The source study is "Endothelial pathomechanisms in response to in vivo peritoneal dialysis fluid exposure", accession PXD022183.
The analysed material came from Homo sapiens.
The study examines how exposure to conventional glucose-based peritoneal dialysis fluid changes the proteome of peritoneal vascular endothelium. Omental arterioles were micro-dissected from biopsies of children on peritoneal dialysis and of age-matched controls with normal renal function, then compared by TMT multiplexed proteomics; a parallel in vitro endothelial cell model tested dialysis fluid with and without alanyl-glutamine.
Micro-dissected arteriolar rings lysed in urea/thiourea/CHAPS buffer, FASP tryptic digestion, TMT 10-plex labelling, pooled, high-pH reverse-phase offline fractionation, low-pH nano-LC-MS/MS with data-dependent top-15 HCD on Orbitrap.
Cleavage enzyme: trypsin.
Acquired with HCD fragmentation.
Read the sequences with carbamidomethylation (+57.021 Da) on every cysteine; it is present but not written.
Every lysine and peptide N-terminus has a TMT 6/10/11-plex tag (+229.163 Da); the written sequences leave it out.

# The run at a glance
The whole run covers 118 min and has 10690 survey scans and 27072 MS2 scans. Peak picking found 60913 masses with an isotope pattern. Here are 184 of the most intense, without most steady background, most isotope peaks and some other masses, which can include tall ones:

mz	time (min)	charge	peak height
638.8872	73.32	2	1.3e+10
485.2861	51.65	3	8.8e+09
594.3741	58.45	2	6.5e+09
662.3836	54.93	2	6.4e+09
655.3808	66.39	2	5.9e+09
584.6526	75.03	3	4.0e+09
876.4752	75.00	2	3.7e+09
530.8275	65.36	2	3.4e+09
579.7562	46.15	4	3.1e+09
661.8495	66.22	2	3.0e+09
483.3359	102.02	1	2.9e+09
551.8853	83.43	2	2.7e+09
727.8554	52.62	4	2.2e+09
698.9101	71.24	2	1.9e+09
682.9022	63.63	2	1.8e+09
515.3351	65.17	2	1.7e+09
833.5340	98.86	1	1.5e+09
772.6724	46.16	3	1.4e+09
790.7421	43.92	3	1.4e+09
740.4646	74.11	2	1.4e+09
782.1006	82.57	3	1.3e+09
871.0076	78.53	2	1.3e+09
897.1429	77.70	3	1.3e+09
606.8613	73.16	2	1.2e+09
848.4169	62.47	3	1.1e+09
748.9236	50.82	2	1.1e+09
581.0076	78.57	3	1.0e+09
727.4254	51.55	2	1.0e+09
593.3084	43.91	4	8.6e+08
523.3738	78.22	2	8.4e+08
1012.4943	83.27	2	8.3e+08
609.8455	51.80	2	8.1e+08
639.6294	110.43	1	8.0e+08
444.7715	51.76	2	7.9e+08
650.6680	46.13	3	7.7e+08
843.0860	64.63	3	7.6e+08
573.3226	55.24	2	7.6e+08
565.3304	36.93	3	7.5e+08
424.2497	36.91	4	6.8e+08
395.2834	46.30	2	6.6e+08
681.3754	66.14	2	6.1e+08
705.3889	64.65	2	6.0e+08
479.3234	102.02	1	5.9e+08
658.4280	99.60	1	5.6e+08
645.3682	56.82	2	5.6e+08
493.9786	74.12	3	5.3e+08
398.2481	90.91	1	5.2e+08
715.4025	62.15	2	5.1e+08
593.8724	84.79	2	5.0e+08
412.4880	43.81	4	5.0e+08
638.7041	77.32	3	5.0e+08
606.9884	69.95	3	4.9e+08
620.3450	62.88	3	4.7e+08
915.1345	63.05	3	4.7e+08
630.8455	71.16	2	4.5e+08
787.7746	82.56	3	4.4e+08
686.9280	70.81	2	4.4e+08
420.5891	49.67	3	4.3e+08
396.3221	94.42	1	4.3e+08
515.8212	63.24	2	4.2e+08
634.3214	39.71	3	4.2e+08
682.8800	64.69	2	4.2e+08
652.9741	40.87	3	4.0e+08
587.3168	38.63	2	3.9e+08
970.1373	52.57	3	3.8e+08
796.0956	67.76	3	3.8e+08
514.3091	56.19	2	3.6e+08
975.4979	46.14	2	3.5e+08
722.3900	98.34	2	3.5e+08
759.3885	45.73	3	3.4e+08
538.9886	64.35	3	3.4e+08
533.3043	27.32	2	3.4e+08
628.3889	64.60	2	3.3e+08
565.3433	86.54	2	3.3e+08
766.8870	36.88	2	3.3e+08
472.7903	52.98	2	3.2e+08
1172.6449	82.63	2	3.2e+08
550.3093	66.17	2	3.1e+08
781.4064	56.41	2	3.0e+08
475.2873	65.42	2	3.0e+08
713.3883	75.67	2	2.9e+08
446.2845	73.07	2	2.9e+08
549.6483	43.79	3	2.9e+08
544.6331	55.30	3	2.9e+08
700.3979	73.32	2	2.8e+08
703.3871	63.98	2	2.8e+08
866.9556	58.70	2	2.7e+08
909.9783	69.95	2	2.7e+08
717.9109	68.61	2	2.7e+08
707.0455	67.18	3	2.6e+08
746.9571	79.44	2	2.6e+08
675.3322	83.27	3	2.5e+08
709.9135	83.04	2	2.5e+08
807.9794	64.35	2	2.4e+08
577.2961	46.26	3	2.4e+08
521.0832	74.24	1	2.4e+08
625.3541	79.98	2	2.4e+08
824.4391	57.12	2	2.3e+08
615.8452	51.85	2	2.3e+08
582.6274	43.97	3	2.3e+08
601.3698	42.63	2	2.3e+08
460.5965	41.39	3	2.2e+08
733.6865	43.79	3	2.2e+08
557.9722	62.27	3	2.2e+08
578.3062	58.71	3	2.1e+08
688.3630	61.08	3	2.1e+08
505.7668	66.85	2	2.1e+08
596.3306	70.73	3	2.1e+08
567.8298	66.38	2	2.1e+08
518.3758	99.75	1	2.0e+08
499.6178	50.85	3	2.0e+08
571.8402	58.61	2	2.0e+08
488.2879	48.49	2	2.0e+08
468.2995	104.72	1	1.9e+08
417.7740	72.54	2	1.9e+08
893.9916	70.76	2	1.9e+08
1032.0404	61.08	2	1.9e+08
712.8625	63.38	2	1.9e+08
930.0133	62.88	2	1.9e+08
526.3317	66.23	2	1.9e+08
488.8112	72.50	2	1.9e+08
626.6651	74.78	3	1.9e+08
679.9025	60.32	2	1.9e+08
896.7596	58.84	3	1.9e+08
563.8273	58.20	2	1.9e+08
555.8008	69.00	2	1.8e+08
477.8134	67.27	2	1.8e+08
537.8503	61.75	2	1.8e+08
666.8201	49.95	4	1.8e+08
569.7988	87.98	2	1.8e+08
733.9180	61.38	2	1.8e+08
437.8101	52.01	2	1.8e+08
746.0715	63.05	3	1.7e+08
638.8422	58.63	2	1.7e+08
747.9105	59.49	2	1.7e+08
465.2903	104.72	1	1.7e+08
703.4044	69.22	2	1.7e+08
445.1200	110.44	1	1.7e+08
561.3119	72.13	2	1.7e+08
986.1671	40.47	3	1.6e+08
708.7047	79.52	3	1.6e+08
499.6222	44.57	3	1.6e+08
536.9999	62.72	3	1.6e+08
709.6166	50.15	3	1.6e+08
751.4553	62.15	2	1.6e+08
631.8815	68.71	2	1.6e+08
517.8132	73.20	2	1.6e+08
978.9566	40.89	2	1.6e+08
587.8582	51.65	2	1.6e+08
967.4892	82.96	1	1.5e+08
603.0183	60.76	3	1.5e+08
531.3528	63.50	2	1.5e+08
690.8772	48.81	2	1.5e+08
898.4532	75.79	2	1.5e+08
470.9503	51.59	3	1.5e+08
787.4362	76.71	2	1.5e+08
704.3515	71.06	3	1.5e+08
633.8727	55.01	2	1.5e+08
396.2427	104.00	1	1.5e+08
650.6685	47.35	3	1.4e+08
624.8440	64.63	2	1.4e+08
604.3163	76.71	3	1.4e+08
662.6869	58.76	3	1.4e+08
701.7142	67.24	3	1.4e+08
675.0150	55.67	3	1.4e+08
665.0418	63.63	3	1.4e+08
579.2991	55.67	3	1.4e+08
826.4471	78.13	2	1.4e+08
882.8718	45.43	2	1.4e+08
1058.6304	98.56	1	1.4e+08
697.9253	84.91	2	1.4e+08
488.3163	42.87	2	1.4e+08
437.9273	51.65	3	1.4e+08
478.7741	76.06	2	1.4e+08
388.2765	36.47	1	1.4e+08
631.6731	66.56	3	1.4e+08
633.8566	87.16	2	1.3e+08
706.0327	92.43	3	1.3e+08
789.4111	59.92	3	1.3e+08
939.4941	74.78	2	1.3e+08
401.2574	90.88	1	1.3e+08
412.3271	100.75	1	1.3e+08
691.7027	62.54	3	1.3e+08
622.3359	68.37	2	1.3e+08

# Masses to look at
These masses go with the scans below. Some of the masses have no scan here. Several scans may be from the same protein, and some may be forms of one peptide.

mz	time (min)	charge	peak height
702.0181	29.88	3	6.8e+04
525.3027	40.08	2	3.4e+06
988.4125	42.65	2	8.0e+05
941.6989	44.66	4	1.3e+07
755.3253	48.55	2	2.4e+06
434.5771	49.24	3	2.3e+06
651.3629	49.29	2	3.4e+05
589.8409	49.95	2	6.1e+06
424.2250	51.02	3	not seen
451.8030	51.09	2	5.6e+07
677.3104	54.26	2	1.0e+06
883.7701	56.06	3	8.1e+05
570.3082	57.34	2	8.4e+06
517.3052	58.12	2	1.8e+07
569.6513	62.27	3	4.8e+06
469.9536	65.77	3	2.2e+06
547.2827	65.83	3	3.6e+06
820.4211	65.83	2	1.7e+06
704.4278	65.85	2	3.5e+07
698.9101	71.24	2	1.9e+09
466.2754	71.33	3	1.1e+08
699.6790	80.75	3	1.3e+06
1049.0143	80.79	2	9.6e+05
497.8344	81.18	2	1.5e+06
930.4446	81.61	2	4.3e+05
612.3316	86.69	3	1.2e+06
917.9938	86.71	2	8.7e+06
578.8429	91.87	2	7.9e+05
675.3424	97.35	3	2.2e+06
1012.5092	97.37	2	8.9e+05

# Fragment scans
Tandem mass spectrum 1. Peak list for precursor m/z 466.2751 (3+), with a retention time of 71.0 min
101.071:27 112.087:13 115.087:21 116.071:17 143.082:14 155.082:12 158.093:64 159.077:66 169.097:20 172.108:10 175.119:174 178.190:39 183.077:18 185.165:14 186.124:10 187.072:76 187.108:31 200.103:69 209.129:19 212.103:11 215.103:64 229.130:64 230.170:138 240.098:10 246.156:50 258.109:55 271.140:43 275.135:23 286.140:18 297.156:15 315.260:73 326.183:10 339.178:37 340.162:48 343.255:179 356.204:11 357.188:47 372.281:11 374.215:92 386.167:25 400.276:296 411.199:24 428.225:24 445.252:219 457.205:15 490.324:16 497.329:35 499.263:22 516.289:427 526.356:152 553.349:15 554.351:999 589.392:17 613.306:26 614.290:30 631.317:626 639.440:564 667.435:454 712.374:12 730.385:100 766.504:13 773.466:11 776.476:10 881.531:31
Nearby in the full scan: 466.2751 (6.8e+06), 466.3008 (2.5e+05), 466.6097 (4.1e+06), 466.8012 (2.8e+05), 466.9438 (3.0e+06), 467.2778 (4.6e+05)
Ions assigned:
- 175.119: y1
- 246.156: y2
- 374.215: y3
- 445.252: y4
- 516.289: y5
- 631.317: y6
- 730.385: y7
- 343.255: b1
- 400.276: b2
- 497.329: b3
- 554.351: b4
- 667.435: b5
- 766.504: b6
- 881.531: b7
- 158.093: y1-NH3
- 229.130: y2-NH3
- 356.204: y3-H2O
- 357.188: y3-NH3
- 428.225: y4-NH3
- 499.263: y5-NH3
- 613.306: y6-H2O
- 614.290: y6-NH3
- 712.374: y7-H2O
- 315.260: a1
- 372.281: a2
- 526.356: a4
- 639.440: a5
- 115.087: AA-CO internal
- 143.082: AA internal
- 155.082: GP internal
- 159.077: DA-CO internal
- 172.108: AQ-CO internal
- 187.072: DA internal
- 187.108: VD-CO internal
- 200.103: AQ internal
- 212.103: GPG internal
- 215.103: VD internal
- 258.109: DAA internal
- 271.140: AAQ internal
- 286.140: VDA internal
- 386.167: DAAQ internal
- 101.071: imm Q
- 112.087: imm R-NH3
- 230.170: cleaved tag
Call: LGPGLVDAAQAR
Reliability: 0.99

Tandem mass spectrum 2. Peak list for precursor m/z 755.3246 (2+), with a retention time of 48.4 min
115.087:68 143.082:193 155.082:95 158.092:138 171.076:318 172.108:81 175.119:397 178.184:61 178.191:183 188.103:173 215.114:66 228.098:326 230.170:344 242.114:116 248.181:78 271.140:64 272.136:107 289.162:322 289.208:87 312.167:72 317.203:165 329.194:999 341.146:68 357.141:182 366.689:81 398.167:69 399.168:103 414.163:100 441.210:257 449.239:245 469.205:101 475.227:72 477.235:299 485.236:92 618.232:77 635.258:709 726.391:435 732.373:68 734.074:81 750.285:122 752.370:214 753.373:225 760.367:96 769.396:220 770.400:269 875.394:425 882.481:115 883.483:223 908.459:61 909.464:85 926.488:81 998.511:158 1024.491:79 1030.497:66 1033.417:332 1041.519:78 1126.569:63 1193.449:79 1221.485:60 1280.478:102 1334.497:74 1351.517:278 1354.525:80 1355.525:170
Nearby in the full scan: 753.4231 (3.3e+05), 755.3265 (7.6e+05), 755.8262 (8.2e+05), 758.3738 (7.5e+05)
Ions assigned:
- 175.119: y1
- 289.162: y3
- 475.227: y5
- 635.258: y6
- 750.285: y7
- 1033.417: y9
- 1193.449: y10
- 317.203: b1
- 477.235: b2
- 760.367: b4
- 875.394: b5
- 1221.485: b8
- 158.092: y1-NH3
- 215.114: y2-NH3
- 272.136: y3-NH3
- 618.232: y6-NH3
- 289.208: a1
- 449.239: a2
- 732.373: a4
- 399.168: PWD internal
- 230.170: cleaved tag
Call: SCPWDCGEGGR
Reliability: 0.99

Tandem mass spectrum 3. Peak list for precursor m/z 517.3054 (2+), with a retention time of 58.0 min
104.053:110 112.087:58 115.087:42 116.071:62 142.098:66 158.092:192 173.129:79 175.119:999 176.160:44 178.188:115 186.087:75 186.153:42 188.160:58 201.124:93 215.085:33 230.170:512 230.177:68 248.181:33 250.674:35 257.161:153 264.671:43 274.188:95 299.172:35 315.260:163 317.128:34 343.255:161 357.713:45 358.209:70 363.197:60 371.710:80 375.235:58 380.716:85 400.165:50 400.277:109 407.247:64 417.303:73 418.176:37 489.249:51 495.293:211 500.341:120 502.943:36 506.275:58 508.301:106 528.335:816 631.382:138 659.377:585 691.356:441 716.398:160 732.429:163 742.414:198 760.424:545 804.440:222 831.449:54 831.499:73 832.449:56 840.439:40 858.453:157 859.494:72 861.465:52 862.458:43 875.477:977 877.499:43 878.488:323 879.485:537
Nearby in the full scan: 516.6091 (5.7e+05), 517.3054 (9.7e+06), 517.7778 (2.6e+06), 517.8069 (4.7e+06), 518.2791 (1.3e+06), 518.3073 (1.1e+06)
Ions assigned:
- 175.119: y1
- 274.188: y2
- 375.235: y3
- 506.275: y4
- 691.356: y6
- 343.255: b1
- 400.277: b2
- 528.335: b3
- 659.377: b4
- 760.424: b5
- 859.494: b6
- 158.092: y1-NH3
- 257.161: y2-NH3
- 358.209: y3-NH3
- 489.249: y4-NH3
- 742.414: b5-H2O
- 315.260: a1
- 500.341: a3
- 631.382: a4
- 732.429: a5
- 831.499: a6
- 508.301: prec-H2O 2+
- 173.129: TV-CO internal
- 186.087: GQ internal
- 201.124: TV internal
- 317.128: GQM internal
- 418.176: GQMT internal
- 104.053: imm M
- 112.087: imm R-NH3
- 230.170: cleaved tag
Call: LGQMTVR
Reliability: 0.99

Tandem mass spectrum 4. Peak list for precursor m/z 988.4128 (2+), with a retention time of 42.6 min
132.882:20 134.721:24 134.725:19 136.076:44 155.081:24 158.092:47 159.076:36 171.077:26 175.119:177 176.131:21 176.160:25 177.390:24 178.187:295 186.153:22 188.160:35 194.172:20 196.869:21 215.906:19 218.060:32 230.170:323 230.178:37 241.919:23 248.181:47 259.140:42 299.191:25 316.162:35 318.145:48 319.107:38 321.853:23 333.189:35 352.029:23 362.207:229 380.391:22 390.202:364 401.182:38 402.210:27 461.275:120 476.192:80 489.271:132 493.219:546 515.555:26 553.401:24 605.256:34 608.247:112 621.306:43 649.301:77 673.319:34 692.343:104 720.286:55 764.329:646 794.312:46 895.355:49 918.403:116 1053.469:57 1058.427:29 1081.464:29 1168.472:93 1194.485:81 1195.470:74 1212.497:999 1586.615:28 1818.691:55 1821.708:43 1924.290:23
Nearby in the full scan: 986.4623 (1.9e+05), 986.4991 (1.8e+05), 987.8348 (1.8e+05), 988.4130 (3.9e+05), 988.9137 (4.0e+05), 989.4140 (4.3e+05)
Ions assigned:
- 175.119: y1
- 333.189: y3
- 493.219: y4
- 608.247: y5
- 794.312: y7
- 895.355: y8
- 1058.427: y9
- 1212.497: y11
- 1586.615: y14
- 390.202: b1
- 489.271: b2
- 649.301: b3
- 764.329: b4
- 918.403: b6
- 1081.464: b7
- 158.092: y1-NH3
- 259.140: y2-NH3
- 316.162: y3-NH3
- 476.192: y4-NH3
- 1194.485: y11-H2O
- 1195.470: y11-NH3
- 362.207: a1
- 461.275: a2
- 621.306: a3
- 1053.469: a7
- 155.081: PG internal
- 159.076: TG internal
- 218.060: CG internal
- 318.145: PGY internal
- 319.107: CGT internal
- 605.256: PGYTGE internal
- 136.076: imm Y
- 230.170: cleaved tag
Call: CVCDPGYTGEDCGTR
Reliability: 0.99

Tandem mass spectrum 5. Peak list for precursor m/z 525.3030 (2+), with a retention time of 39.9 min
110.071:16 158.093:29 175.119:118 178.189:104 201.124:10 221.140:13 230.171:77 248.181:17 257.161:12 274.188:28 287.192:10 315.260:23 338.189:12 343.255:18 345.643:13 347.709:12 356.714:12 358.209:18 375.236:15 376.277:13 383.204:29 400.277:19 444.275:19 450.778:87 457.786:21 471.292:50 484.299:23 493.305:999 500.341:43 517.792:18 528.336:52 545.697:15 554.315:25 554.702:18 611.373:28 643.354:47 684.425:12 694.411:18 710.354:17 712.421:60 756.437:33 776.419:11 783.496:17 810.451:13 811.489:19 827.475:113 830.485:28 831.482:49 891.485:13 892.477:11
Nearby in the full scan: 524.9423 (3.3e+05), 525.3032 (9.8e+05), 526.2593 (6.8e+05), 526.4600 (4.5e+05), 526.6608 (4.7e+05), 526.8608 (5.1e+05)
Against scan 3, the neutral mass is about 16.00 Da heavier. Shared peaks include scan 3's b1, b2, b3, y1, y2 and y3. Shifted by that mass: scan 3's b5 to 776.419.
Ions assigned:
- 175.119: y1
- 274.188: y2
- 375.236: y3
- 343.255: b1
- 400.277: b2
- 528.336: b3
- 776.419: b5
- 158.093: y1-NH3
- 257.161: y2-NH3
- 358.209: y3-NH3
- 643.354: y6-CH4SO
- 611.373: b4-CH4SO
- 712.421: b5-CH4SO
- 811.489: b6-CH4SO
- 315.260: a1
- 500.341: a3
- 493.305: prec-CH4SO 2+
- 230.171: cleaved tag
Call: LGQM(+15.99)TVR
Reliability: 0.99

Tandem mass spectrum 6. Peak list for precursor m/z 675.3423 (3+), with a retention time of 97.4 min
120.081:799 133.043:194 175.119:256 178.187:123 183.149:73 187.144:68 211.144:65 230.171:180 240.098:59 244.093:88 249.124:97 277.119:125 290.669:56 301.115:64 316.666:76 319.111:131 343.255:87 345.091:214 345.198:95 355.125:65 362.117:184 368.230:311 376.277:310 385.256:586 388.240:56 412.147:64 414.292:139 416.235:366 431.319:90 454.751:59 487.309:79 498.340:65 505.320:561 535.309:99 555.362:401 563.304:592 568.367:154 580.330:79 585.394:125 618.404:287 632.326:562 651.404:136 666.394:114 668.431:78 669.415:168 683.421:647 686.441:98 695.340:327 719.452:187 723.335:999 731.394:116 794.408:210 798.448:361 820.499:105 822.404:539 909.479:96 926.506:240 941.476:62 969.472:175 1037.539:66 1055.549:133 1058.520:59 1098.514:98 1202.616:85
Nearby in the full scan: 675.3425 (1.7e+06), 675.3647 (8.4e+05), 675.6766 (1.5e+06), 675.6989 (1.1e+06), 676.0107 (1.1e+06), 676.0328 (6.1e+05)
Ions assigned:
- 175.119: y1
- 385.256: y3
- 498.340: y4
- 555.362: y5
- 683.421: y6
- 798.448: y7
- 926.506: y8
- 1055.549: y9
- 1202.616: y10
- 345.198: b1
- 416.235: b2
- 563.304: b3
- 723.335: b4
- 822.404: b5
- 969.472: b6
- 1098.514: b7
- 368.230: y3-NH3
- 666.394: y6-NH3
- 909.479: y8-NH3
- 1037.539: y9-H2O
- 388.240: a2
- 535.309: a3
- 695.340: a4
- 794.408: a5
- 941.476: a6
- 183.149: LP-CO internal
- 211.144: LP internal
- 244.093: QN(+0.98) internal
- 249.124: FE-CO internal
- 277.119: FE internal
- 301.115: N(+0.98)QG internal
- 120.081: imm F
- 133.043: imm C(cam)
- 230.171: cleaved tag
Call: DAFCVFEQN(+0.98)QGLPLR
Reliability: 0.99

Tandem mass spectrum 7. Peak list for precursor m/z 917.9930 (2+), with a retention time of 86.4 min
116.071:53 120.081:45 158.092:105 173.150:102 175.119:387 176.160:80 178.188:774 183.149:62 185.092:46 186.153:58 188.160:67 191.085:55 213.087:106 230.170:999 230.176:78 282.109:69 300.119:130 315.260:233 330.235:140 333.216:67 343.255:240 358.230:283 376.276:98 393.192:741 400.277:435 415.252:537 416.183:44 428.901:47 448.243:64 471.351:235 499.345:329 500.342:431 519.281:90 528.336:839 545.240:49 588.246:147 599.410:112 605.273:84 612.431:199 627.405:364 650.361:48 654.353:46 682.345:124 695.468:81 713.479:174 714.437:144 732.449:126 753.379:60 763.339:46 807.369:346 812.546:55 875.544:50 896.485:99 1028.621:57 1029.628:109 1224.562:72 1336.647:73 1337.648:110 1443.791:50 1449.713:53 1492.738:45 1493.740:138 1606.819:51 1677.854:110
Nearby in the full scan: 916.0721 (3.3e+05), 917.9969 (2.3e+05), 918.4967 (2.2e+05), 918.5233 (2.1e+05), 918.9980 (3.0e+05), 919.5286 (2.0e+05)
Ions assigned:
- 175.119: y1
- 393.192: y3
- 605.273: y5
- 807.369: y7
- 1336.647: y12
- 1492.738: y14
- 343.255: b1
- 400.277: b2
- 499.345: b3
- 612.431: b4
- 713.479: b5
- 812.546: b6
- 1028.621: b8
- 158.092: y1-NH3
- 588.246: y5-NH3
- 695.468: b5-H2O
- 315.260: a1
- 471.351: a3
- 282.109: PDS-H2O internal
- 300.119: PDS internal
- 230.170: cleaved tag
- 1337.648: y12 isotope
Call: LGVLTVTDTTPDSMR
Reliability: 0.99

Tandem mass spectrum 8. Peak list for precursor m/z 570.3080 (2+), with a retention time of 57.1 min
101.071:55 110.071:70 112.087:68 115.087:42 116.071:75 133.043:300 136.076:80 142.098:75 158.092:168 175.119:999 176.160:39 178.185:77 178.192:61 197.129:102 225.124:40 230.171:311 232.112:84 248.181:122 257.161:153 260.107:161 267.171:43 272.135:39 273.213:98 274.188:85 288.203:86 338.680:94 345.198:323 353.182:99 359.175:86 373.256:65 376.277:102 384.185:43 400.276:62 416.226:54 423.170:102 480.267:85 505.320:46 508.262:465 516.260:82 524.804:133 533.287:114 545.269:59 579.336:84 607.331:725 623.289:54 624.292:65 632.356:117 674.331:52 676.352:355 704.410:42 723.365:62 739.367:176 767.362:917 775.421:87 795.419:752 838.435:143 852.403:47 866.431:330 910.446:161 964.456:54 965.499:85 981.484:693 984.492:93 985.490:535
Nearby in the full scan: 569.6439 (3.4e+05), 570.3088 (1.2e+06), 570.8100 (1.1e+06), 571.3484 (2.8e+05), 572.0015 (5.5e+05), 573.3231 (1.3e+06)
Ions assigned:
- 175.119: y1
- 274.188: y2
- 373.256: y3
- 533.287: y4
- 632.356: y5
- 795.419: y6
- 345.198: b1
- 508.262: b2
- 607.331: b3
- 767.362: b4
- 866.431: b5
- 965.499: b6
- 158.092: y1-NH3
- 257.161: y2-NH3
- 516.260: y4-NH3
- 480.267: a2
- 579.336: a3
- 739.367: a4
- 838.435: a5
- 232.112: VC-CO internal
- 260.107: VC internal
- 359.175: VCV internal
- 423.170: YVC internal
- 112.087: imm R-NH3
- 133.043: imm C(cam)
- 136.076: imm Y
- 230.171: cleaved tag
Call: DYVCVVR
Reliability: 0.99

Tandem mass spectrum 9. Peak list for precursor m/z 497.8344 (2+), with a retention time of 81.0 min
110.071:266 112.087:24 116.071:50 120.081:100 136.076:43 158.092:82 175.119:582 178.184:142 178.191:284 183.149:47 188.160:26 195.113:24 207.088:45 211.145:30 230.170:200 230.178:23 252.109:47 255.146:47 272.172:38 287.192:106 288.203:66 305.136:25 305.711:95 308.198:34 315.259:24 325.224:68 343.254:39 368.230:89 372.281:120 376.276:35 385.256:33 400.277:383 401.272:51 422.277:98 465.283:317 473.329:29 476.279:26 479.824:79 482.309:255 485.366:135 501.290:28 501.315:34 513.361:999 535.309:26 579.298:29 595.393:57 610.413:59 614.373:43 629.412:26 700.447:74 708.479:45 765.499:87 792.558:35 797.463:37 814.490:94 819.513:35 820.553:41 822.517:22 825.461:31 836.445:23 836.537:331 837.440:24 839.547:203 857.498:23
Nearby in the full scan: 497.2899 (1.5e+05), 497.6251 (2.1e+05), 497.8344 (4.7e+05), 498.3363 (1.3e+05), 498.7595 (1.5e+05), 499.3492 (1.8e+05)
Ions assigned:
- 175.119: y1
- 288.203: y2
- 385.256: y3
- 482.309: y4
- 595.393: y5
- 708.479: y6
- 287.192: b1
- 400.277: b2
- 513.361: b3
- 610.413: b4
- 820.553: b6
- 158.092: y1-NH3
- 368.230: y3-NH3
- 465.283: y4-NH3
- 372.281: a2
- 485.366: a3
- 792.558: a6
- 183.149: LP-CO internal
- 195.113: PP internal
- 211.145: LP internal
- 308.198: LPP internal
- 112.087: imm R-NH3
- 230.170: cleaved tag
Call: GLLPPLR
Reliability: 0.50
Next best: GILPPLR (0.50)
The I/L forms fit the peaks equally well.

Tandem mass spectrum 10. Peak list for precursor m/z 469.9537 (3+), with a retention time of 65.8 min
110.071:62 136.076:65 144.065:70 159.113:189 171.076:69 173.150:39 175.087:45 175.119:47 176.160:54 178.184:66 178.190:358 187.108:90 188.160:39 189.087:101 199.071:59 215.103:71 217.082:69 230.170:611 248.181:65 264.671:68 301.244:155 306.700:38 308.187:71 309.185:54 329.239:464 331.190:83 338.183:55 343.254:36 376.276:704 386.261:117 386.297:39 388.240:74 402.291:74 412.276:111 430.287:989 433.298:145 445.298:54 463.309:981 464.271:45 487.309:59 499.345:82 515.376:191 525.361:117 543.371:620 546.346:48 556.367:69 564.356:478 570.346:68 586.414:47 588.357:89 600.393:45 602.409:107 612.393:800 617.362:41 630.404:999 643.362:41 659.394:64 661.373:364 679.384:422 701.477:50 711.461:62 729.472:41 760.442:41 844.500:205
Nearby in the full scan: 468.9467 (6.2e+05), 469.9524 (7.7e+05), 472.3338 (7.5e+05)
Ions assigned:
- 376.276: y1
- 463.309: y2
- 564.356: y3
- 679.384: y4
- 329.239: b1
- 430.287: b2
- 543.371: b3
- 630.404: b4
- 729.472: b5
- 844.500: b6
- 445.298: y2-H2O
- 546.346: y3-H2O
- 661.373: y4-H2O
- 331.190: y4-H2O 2+
- 760.442: y5-H2O
- 412.276: b2-H2O
- 525.361: b3-H2O
- 612.393: b4-H2O
- 711.461: b5-H2O
- 301.244: a1
- 402.291: a2
- 515.376: a3
- 602.409: a4
- 701.477: a5
- 159.113: SV-CO internal
- 171.076: TS-H2O internal
- 187.108: SV internal
- 189.087: TS internal
- 199.071: DT-H2O internal
- 215.103: VD internal
- 217.082: DT internal
- 230.170: cleaved tag
Call: VTISVDTSK
Reliability: 0.99

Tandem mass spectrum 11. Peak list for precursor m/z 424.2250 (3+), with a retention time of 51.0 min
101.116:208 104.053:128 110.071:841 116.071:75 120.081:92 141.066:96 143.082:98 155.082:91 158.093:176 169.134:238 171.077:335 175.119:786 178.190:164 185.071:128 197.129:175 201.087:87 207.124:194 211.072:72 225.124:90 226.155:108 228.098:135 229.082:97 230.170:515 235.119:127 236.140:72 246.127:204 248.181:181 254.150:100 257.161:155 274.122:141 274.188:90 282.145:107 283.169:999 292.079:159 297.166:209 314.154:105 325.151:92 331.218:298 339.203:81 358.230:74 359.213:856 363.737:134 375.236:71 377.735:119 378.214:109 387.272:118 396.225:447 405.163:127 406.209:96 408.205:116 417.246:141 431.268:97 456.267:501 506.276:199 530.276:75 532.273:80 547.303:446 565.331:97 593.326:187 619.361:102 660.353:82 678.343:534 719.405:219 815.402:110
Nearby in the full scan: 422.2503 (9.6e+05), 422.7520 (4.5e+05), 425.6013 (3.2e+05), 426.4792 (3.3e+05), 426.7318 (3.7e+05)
Ions assigned:
- 175.119: y1
- 274.188: y2
- 387.272: y3
- 547.303: y4
- 678.343: y5
- 815.402: y6
- 408.205: y6 2+
- 359.213: b1
- 456.267: b2
- 593.326: b3
- 297.166: b3 2+
- 158.093: y1-NH3
- 257.161: y2-NH3
- 530.276: y4-NH3
- 331.218: a1
- 565.331: a3
- 207.124: PH-CO internal
- 235.119: PH internal
- 246.127: CL-CO internal
- 274.122: CL internal
- 292.079: MC internal
- 405.163: MCL internal
- 104.053: imm M
- 110.071: imm H
- 230.170: cleaved tag
Call: EPHMCLVR
Reliability: 0.99

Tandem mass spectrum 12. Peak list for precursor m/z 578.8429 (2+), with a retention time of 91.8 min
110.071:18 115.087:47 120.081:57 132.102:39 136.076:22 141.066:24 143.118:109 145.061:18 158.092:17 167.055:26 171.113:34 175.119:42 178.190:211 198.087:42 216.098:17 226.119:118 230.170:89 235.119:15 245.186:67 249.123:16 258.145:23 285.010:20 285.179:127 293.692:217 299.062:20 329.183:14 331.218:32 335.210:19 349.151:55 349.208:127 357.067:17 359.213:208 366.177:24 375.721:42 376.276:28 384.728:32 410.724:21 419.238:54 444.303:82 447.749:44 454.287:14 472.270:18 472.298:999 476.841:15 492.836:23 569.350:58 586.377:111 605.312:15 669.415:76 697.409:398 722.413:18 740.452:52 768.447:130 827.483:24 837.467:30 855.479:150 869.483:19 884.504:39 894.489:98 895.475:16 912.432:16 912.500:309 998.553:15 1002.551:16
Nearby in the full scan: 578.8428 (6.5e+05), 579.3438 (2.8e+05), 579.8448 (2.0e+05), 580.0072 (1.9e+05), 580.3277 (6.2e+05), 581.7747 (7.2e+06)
Ions assigned:
- 132.102: y1
- 245.186: y2
- 359.213: b1
- 472.298: b2
- 569.350: b3
- 697.409: b4
- 768.447: b5
- 855.479: b6
- 912.500: b7
- 454.287: b2-H2O
- 837.467: b6-H2O
- 894.489: b7-H2O
- 895.475: b7-NH3
- 331.218: a1
- 444.303: a2
- 669.415: a4
- 740.452: a5
- 827.483: a6
- 884.504: a7
- 143.118: GL-CO internal
- 145.061: SG internal
- 171.113: GL internal
- 198.087: ASG-H2O internal
- 216.098: ASG internal
- 226.119: PQ internal
- 258.145: SGL internal
- 329.183: ASGL internal
- 230.170: cleaved tag
Call: ELPQASGLL
Reliability: 0.99

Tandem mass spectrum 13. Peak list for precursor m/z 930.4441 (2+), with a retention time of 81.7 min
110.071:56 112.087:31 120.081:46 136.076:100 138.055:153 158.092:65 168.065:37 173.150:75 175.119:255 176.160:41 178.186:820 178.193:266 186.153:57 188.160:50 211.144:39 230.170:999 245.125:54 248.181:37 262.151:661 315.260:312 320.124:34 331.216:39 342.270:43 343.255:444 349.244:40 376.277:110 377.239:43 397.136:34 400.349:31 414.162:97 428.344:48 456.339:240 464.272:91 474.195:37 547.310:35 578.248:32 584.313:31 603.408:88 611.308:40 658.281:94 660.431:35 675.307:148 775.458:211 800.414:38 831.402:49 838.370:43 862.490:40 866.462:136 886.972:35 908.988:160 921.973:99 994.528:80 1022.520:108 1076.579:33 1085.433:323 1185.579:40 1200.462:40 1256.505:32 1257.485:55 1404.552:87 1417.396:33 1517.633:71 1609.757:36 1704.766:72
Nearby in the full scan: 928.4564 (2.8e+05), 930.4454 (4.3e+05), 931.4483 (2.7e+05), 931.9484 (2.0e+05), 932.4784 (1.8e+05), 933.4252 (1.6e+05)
Ions assigned:
- 175.119: y1
- 262.151: y2
- 675.307: y6
- 838.370: y7
- 1085.433: y9
- 1200.462: y10
- 1257.485: y11
- 1404.552: y12
- 1517.633: y13
- 343.255: b1
- 456.339: b2
- 603.408: b3
- 660.431: b4
- 775.458: b5
- 862.490: b6
- 1022.520: b7
- 1185.579: b8
- 158.092: y1-NH3
- 245.125: y2-NH3
- 474.195: y4-NH3
- 658.281: y6-NH3
- 315.260: a1
- 428.344: a2
- 994.528: a7
- 320.124: FGD internal
- 414.162: PSND internal
- 112.087: imm R-NH3
- 120.081: imm F
- 136.076: imm Y
- 230.170: cleaved tag
Call: ILFGDSCYPSNDSR
Reliability: 0.99

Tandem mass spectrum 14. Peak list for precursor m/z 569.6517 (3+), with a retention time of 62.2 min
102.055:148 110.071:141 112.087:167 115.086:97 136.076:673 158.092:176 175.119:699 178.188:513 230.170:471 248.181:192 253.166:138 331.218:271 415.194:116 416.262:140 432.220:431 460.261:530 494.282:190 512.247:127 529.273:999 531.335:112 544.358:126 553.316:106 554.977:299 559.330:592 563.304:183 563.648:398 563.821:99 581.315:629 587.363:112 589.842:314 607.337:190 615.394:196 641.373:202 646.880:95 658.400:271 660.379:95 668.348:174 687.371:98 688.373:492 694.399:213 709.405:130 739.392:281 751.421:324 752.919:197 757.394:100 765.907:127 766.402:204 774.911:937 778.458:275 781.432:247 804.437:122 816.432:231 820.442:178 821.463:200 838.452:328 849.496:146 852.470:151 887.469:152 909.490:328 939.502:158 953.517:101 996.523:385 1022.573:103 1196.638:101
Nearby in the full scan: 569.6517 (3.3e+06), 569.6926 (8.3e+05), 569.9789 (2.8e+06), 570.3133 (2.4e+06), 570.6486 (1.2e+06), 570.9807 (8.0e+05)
Ions assigned:
- 175.119: y1
- 432.220: y4
- 529.273: y5
- 563.821: y11 2+
- 607.337: y12 2+
- 331.218: b1
- 494.282: b2
- 581.315: b3
- 694.399: b4
- 751.421: b5
- 838.452: b6
- 909.490: b7
- 1022.573: b8
- 589.842: b9 2+
- 158.092: y1-NH3
- 415.194: y4-NH3
- 512.247: y5-NH3
- 668.348: y6-NH3
- 781.432: y7-NH3
- 852.470: y8-NH3
- 939.502: y9-NH3
- 996.523: y10-NH3
- 1196.638: y12-NH3
- 563.304: b3-H2O
- 820.442: b6-H2O
- 553.316: a3
- 563.648: prec-H2O 3+
- 112.087: imm R-NH3
- 136.076: imm Y
- 230.170: cleaved tag
Call: TYSLGSALRPSTS(-18.01)R
Reliability: 0.35
Next best: TYSLGSALRPS(-18.01)TSR (0.35); TYSLGSALRPST(-18.01)SR (0.20)
The peaks do not settle the modification site.

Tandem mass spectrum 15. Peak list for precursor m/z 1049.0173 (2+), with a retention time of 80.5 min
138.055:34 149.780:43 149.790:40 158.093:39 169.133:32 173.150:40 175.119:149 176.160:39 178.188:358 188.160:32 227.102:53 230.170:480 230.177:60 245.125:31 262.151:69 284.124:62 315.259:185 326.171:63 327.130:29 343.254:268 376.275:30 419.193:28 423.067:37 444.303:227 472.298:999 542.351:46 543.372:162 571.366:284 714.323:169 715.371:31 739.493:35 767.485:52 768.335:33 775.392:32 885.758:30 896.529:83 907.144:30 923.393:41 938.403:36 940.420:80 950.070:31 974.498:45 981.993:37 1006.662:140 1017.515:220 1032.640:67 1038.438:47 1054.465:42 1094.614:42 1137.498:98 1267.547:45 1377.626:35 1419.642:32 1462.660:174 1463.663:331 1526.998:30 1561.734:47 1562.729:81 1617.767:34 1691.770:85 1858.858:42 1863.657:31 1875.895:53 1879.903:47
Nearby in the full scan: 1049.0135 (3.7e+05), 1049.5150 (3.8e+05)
Ions assigned:
- 175.119: y1
- 262.151: y2
- 714.323: y6
- 940.420: y8
- 1054.465: y9
- 343.254: b1
- 472.298: b2
- 571.366: b3
- 767.485: b5
- 896.529: b6
- 158.093: y1-NH3
- 245.125: y2-NH3
- 923.393: y8-NH3
- 1137.498: y10-CH4SO
- 1462.660: y13-CH4SO
- 1561.734: y14-CH4SO
- 315.259: a1
- 444.303: a2
- 543.372: a3
- 739.493: a5
- 227.102: PE internal
- 284.124: PEG internal
- 326.171: EVP internal
- 230.170: cleaved tag
- 1562.729: y14-CH4SO isotope
Call: LEVPVEM(+15.99)NPEGYMTSR
Reliability: 0.99

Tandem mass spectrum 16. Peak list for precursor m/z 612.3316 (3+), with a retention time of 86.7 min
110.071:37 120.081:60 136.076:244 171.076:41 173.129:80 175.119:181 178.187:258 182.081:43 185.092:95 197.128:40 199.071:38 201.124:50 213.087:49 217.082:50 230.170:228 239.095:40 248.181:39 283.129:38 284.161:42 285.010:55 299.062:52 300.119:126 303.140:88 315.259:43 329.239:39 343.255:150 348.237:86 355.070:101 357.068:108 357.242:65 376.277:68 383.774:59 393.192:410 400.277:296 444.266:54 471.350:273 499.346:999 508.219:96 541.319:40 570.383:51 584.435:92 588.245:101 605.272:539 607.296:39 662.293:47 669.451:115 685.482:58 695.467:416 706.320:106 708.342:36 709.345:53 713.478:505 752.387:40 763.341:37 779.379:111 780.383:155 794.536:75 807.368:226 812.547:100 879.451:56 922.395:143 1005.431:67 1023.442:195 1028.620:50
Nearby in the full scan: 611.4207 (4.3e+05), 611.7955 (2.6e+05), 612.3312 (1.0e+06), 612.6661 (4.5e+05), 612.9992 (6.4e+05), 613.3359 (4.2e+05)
The same neutral mass as scan 7, at another charge and at about the same time. The peaks in common include scan 7's b3, b5, b6, b8, y1, y3, y5 and y7.
Ions assigned:
- 175.119: y1
- 393.192: y3
- 508.219: y4
- 605.272: y5
- 303.140: y5 2+
- 706.320: y6
- 807.368: y7
- 922.395: y8
- 1023.442: y9
- 343.255: b1
- 400.277: b2
- 499.346: b3
- 713.478: b5
- 812.547: b6
- 1028.620: b8
- 588.245: y5-NH3
- 1005.431: y9-H2O
- 695.467: b5-H2O
- 794.536: b6-H2O
- 315.259: a1
- 471.350: a3
- 685.482: a5
- 173.129: TV-CO internal
- 185.092: PD-CO internal
- 199.071: TD-H2O internal
- 201.124: TV internal
- 213.087: PD internal
- 217.082: TD internal
- 300.119: PDS internal
- 230.170: cleaved tag
Call: LGVLTVTDTTPDSMR
Reliability: 0.99

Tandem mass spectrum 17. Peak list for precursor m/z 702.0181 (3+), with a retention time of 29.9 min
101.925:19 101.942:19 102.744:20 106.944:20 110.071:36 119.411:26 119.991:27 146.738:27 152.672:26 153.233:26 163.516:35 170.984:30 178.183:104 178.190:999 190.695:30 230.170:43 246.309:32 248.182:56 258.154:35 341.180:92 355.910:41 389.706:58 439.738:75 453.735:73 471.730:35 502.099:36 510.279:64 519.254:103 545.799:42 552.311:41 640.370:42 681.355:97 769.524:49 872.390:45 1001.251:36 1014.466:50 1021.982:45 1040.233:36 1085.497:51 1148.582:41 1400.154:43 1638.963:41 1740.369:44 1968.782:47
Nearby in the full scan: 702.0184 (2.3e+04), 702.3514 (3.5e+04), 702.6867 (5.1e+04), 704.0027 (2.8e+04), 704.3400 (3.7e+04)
Ions assigned:
- 519.254: y5
- 872.390: y8
- 1014.466: y10
- 1085.497: y11
- 552.311: b3
- 681.355: b4
- 341.180: b4 2+
- 389.706: b5 2+
- 453.735: b6 2+
- 510.279: b7 2+
- 545.799: b8 2+
- 110.071: imm H
- 230.170: cleaved tag
Call: QGHEPQLAAAHTDGASER
Reliability: 0.90

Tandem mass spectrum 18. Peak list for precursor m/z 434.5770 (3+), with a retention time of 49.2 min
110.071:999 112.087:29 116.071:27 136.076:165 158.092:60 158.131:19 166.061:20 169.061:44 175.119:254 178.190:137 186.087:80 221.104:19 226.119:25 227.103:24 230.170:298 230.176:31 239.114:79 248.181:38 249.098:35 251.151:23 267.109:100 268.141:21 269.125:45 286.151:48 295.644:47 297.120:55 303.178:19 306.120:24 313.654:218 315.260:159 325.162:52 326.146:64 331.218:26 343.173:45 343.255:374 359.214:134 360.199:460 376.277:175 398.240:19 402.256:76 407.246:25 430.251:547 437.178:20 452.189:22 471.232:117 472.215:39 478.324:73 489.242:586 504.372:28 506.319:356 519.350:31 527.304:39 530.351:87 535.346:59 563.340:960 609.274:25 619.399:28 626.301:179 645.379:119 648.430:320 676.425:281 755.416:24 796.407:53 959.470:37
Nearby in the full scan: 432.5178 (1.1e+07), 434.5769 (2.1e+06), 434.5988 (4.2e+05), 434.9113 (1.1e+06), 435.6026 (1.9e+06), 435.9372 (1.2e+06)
Ions assigned:
- 175.119: y1
- 303.178: y2
- 360.199: y3
- 489.242: y4
- 626.301: y5
- 313.654: y5 2+
- 796.407: y7
- 959.470: y8
- 343.255: b1
- 506.319: b2
- 563.340: b3
- 676.425: b4
- 407.246: b5 2+
- 158.092: y1-NH3
- 286.151: y2-NH3
- 343.173: y3-NH3
- 471.232: y4-H2O
- 472.215: y4-NH3
- 609.274: y5-NH3
- 398.240: b5-H2O 2+
- 315.260: a1
- 478.324: a2
- 535.346: a3
- 648.430: a4
- 186.087: GQ internal
- 239.114: HE-CO internal
- 249.098: HE-H2O internal
- 251.151: LH internal
- 267.109: HE internal
- 452.189: HEGQ internal
- 110.071: imm H
- 112.087: imm R-NH3
- 136.076: imm Y
- 230.170: cleaved tag
Call: LYGLHEGQR
Reliability: 0.99

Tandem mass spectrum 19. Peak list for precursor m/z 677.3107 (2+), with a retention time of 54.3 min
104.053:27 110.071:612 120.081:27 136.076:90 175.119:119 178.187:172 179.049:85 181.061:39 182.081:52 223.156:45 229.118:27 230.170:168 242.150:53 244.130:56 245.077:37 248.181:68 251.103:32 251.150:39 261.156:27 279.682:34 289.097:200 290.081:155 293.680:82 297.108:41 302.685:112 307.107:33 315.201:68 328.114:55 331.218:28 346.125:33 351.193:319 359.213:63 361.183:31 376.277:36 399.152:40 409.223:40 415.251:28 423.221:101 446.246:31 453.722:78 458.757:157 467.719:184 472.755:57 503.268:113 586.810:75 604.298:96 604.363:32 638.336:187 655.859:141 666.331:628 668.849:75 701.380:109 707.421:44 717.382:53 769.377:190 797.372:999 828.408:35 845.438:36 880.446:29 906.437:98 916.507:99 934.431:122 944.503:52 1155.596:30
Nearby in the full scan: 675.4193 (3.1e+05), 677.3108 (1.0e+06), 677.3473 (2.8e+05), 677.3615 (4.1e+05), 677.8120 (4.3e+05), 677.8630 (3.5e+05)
Ions assigned:
- 179.049: y1
- 307.107: y2
- 359.213: b1
- 446.246: b2
- 503.268: b3
- 666.331: b4
- 797.372: b5
- 934.431: b6
- 467.719: b6 2+
- 289.097: y2-H2O
- 290.081: y2-NH3
- 331.218: a1
- 638.336: a4
- 769.377: a5
- 906.437: a6
- 223.156: HI-CO internal
- 242.150: IQ internal
- 251.150: HI internal
- 104.053: imm M
- 110.071: imm H
- 136.076: imm Y
- 230.170: cleaved tag
Call: ESGYMHIQC
Reliability: 0.99

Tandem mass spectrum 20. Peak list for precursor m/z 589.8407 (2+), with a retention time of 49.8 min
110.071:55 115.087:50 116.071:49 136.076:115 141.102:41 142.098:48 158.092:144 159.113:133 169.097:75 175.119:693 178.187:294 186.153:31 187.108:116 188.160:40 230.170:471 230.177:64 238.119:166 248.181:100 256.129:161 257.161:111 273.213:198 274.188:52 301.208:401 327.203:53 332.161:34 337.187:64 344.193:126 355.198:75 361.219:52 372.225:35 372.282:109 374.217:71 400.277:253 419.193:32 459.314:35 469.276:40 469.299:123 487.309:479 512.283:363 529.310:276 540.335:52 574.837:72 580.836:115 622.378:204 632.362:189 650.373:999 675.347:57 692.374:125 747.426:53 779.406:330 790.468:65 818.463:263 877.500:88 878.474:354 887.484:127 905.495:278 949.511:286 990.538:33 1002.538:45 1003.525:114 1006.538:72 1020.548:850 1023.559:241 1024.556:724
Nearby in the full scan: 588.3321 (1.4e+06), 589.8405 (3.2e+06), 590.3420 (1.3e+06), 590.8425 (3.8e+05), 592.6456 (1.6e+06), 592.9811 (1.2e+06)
Ions assigned:
- 175.119: y1
- 274.188: y2
- 361.219: y3
- 529.310: y5
- 692.374: y6
- 779.406: y7
- 878.474: y8
- 301.208: b1
- 400.277: b2
- 487.309: b3
- 650.373: b4
- 747.426: b5
- 818.463: b6
- 905.495: b7
- 158.092: y1-NH3
- 257.161: y2-NH3
- 344.193: y3-NH3
- 512.283: y5-NH3
- 675.347: y6-NH3
- 469.299: b3-H2O
- 632.362: b4-H2O
- 887.484: b7-H2O
- 273.213: a1
- 372.282: a2
- 459.314: a3
- 622.378: a4
- 790.468: a6
- 877.500: a7
- 580.836: prec-H2O 2+
- 141.102: PA-CO internal
- 159.113: VS-CO internal
- 169.097: PA internal
- 187.108: VS internal
- 238.119: PAS-H2O internal
- 256.129: PAS internal
- 332.161: YPA internal
- 355.198: PASV internal
- 419.193: SYPA internal
- 136.076: imm Y
- 230.170: cleaved tag
Call: AVSYPASVR
Reliability: 0.99

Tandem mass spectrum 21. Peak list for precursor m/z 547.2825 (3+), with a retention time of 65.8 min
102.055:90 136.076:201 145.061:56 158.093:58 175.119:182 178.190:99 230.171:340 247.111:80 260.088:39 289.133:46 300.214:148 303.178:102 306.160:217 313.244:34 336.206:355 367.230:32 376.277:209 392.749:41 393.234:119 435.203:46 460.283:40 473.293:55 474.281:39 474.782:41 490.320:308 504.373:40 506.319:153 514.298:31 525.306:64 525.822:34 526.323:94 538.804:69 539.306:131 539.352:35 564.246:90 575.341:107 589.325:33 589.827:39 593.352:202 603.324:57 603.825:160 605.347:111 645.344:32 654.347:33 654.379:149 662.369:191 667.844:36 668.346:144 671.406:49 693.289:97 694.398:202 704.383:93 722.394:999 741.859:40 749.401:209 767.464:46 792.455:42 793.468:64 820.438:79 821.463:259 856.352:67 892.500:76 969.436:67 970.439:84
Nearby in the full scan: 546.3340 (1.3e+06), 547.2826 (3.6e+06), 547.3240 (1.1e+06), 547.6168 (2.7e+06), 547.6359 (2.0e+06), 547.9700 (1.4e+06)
Ions assigned:
- 175.119: y1
- 306.160: y2
- 435.203: y3
- 564.246: y4
- 693.289: y5
- 856.352: y6
- 969.436: y7
- 671.406: b4
- 336.206: b4 2+
- 392.749: b5 2+
- 474.281: b6 2+
- 538.804: b7 2+
- 603.324: b8 2+
- 667.844: b9 2+
- 158.093: y1-NH3
- 289.133: y2-NH3
- 539.352: b3-NH3
- 654.379: b4-NH3
- 767.464: b5-NH3
- 102.055: imm E
- 136.076: imm Y
- 230.171: cleaved tag
- 474.782: b6 2+ isotope
Call: RLGDLYEEEMR
Reliability: 0.99

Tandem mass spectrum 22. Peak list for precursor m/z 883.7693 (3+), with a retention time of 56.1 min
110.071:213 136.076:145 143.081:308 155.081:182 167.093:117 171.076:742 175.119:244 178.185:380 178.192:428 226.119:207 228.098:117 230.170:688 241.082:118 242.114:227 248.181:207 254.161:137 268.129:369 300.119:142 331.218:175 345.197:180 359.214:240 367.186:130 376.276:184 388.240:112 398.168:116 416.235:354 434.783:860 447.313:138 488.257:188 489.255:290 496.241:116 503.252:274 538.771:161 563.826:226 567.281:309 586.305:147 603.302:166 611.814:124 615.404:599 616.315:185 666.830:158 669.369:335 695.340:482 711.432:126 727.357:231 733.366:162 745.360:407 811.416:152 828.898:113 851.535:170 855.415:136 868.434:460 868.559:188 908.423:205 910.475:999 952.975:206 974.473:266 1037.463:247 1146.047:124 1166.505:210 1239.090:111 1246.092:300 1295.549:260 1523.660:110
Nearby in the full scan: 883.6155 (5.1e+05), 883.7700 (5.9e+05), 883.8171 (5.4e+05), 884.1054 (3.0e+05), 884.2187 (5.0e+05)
Ions assigned:
- 376.276: y1
- 447.313: y2
- 615.404: y4
- 868.559: y6
- 434.783: y6 2+
- 563.826: y8 2+
- 952.975: y14 2+
- 1146.047: y17 2+
- 359.214: b1
- 488.257: b2
- 616.315: b3
- 745.360: b4
- 908.423: b5
- 1037.463: b6
- 1166.505: b7
- 1295.549: b8
- 1523.660: b10
- 851.535: y6-NH3
- 669.369: y10-NH3 2+
- 331.218: a1
- 136.076: imm Y
- 230.170: cleaved tag
Call: EEQEYEEEVEEEPRPAAK
Reliability: 0.99

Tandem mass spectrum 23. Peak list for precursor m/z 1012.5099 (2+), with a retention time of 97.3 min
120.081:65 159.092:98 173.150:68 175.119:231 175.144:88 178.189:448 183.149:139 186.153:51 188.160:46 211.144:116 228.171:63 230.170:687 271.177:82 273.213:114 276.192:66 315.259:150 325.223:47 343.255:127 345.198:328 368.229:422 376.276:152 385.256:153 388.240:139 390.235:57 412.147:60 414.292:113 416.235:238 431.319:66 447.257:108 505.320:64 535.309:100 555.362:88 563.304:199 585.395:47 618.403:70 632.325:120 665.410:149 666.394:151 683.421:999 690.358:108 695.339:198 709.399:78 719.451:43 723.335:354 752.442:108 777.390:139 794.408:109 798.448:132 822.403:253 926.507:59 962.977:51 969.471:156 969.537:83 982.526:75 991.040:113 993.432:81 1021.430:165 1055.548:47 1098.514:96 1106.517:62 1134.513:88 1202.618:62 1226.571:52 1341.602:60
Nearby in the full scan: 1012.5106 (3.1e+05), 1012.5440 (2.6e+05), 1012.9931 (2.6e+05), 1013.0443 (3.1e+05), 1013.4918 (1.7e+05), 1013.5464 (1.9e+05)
Same neutral mass as scan 6, at another charge and at about the same time. Shared peaks include that scan's y1, y3, y5, y6, y7, y8, y9 and y10.
Ions assigned:
- 175.119: y1
- 385.256: y3
- 555.362: y5
- 683.421: y6
- 798.448: y7
- 926.507: y8
- 1055.548: y9
- 1202.618: y10
- 345.198: b1
- 416.235: b2
- 563.304: b3
- 723.335: b4
- 822.403: b5
- 969.471: b6
- 1098.514: b7
- 1226.571: b8
- 1341.602: b9
- 271.177: y2-NH3
- 368.229: y3-NH3
- 666.394: y6-NH3
- 388.240: a2
- 535.309: a3
- 695.339: a4
- 794.408: a5
- 183.149: LP-CO internal
- 211.144: LP internal
- 120.081: imm F
- 230.170: cleaved tag
Call: DAFCVFEQN(+0.98)QGLPLR
Reliability: 0.99

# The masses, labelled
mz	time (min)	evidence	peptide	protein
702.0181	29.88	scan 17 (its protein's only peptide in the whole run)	QGHEPQLAAAHTDGASER	TCIRG1 (rests on one peptide)
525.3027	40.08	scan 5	LGQM(+15.99)TVR	TNXB
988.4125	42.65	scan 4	CVCDPGYTGEDCGTR	TNXB
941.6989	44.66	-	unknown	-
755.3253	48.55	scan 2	SCPWDCGEGGR	TNXB
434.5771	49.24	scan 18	LYGLHEGQR	TNXB
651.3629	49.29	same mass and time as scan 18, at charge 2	LYGLHEGQR	TNXB
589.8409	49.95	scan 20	AVSYPASVR	TNXB
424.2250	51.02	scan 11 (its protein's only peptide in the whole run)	EPHMCLVR	WDR43 (rests on one peptide)
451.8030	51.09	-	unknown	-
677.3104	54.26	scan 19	ESGYMHIQC	EPHX1
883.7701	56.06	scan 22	EEQEYEEEVEEEPRPAAK	EPB41L2
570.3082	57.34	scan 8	DYVCVVR	BCAM
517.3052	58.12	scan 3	LGQMTVR	TNXB
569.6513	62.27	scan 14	TYSLGSALRPSTS(-18.01)R (site uncertain)	VIM
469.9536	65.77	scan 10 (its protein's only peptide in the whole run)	VTISVDTSK	IGHV4-31 (or a close relative) (rests on one peptide)
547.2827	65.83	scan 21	RLGDLYEEEMR	VIM
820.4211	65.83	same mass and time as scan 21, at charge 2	RLGDLYEEEMR	VIM
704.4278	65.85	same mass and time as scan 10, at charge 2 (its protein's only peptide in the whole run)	VTISVDTSK	IGHV4-31 (or a close relative) (rests on one peptide)
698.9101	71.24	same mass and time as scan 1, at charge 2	LGPGLVDAAQAR	AOC3
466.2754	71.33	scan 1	LGPGLVDAAQAR	AOC3
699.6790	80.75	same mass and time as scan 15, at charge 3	LEVPVEM(+15.99)NPEGYMTSR	BCAM
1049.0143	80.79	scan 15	LEVPVEM(+15.99)NPEGYMTSR	BCAM
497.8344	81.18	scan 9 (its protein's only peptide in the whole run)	GLLPPLR (I or L uncertain)	RBM42 (or a close relative) (rests on one peptide)
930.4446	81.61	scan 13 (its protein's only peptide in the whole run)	ILFGDSCYPSNDSR	PADI4 (rests on one peptide)
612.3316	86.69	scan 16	LGVLTVTDTTPDSMR	TNXB (or a close relative)
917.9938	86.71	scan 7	LGVLTVTDTTPDSMR	TNXB (or a close relative)
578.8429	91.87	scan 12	ELPQASGLL	AOC3
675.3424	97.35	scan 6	DAFCVFEQN(+0.98)QGLPLR	AOC3
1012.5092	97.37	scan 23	DAFCVFEQN(+0.98)QGLPLR	AOC3

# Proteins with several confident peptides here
- Scans 1, 6, 12 and 23: 3 peptides of Amine oxidase [copper-containing] 3 (AOC3, Q16853). These scans cover residues 79-90, 187-195 and 427-441 of its 763 residues.
- Scans 2, 3, 4, 5, 7, 16, 18 and 20: 6 peptides of Tenascin-X (TNXB, P22105). These scans cover residues 326-351, 915-923, 1440-1448, 2197-2203 and 3559-3573 of its 4244 residues. 1 of the peptides could also come from a close relative.
- Scans 8 and 15: 2 peptides of Basal cell adhesion molecule (BCAM, P50895). These scans cover residues 122-128 and 192-207 of its 628 residues.
- Scans 14 and 21: 2 peptides of Vimentin (VIM, P08670). These scans cover residues 37-50 and 145-155 of its 466 residues.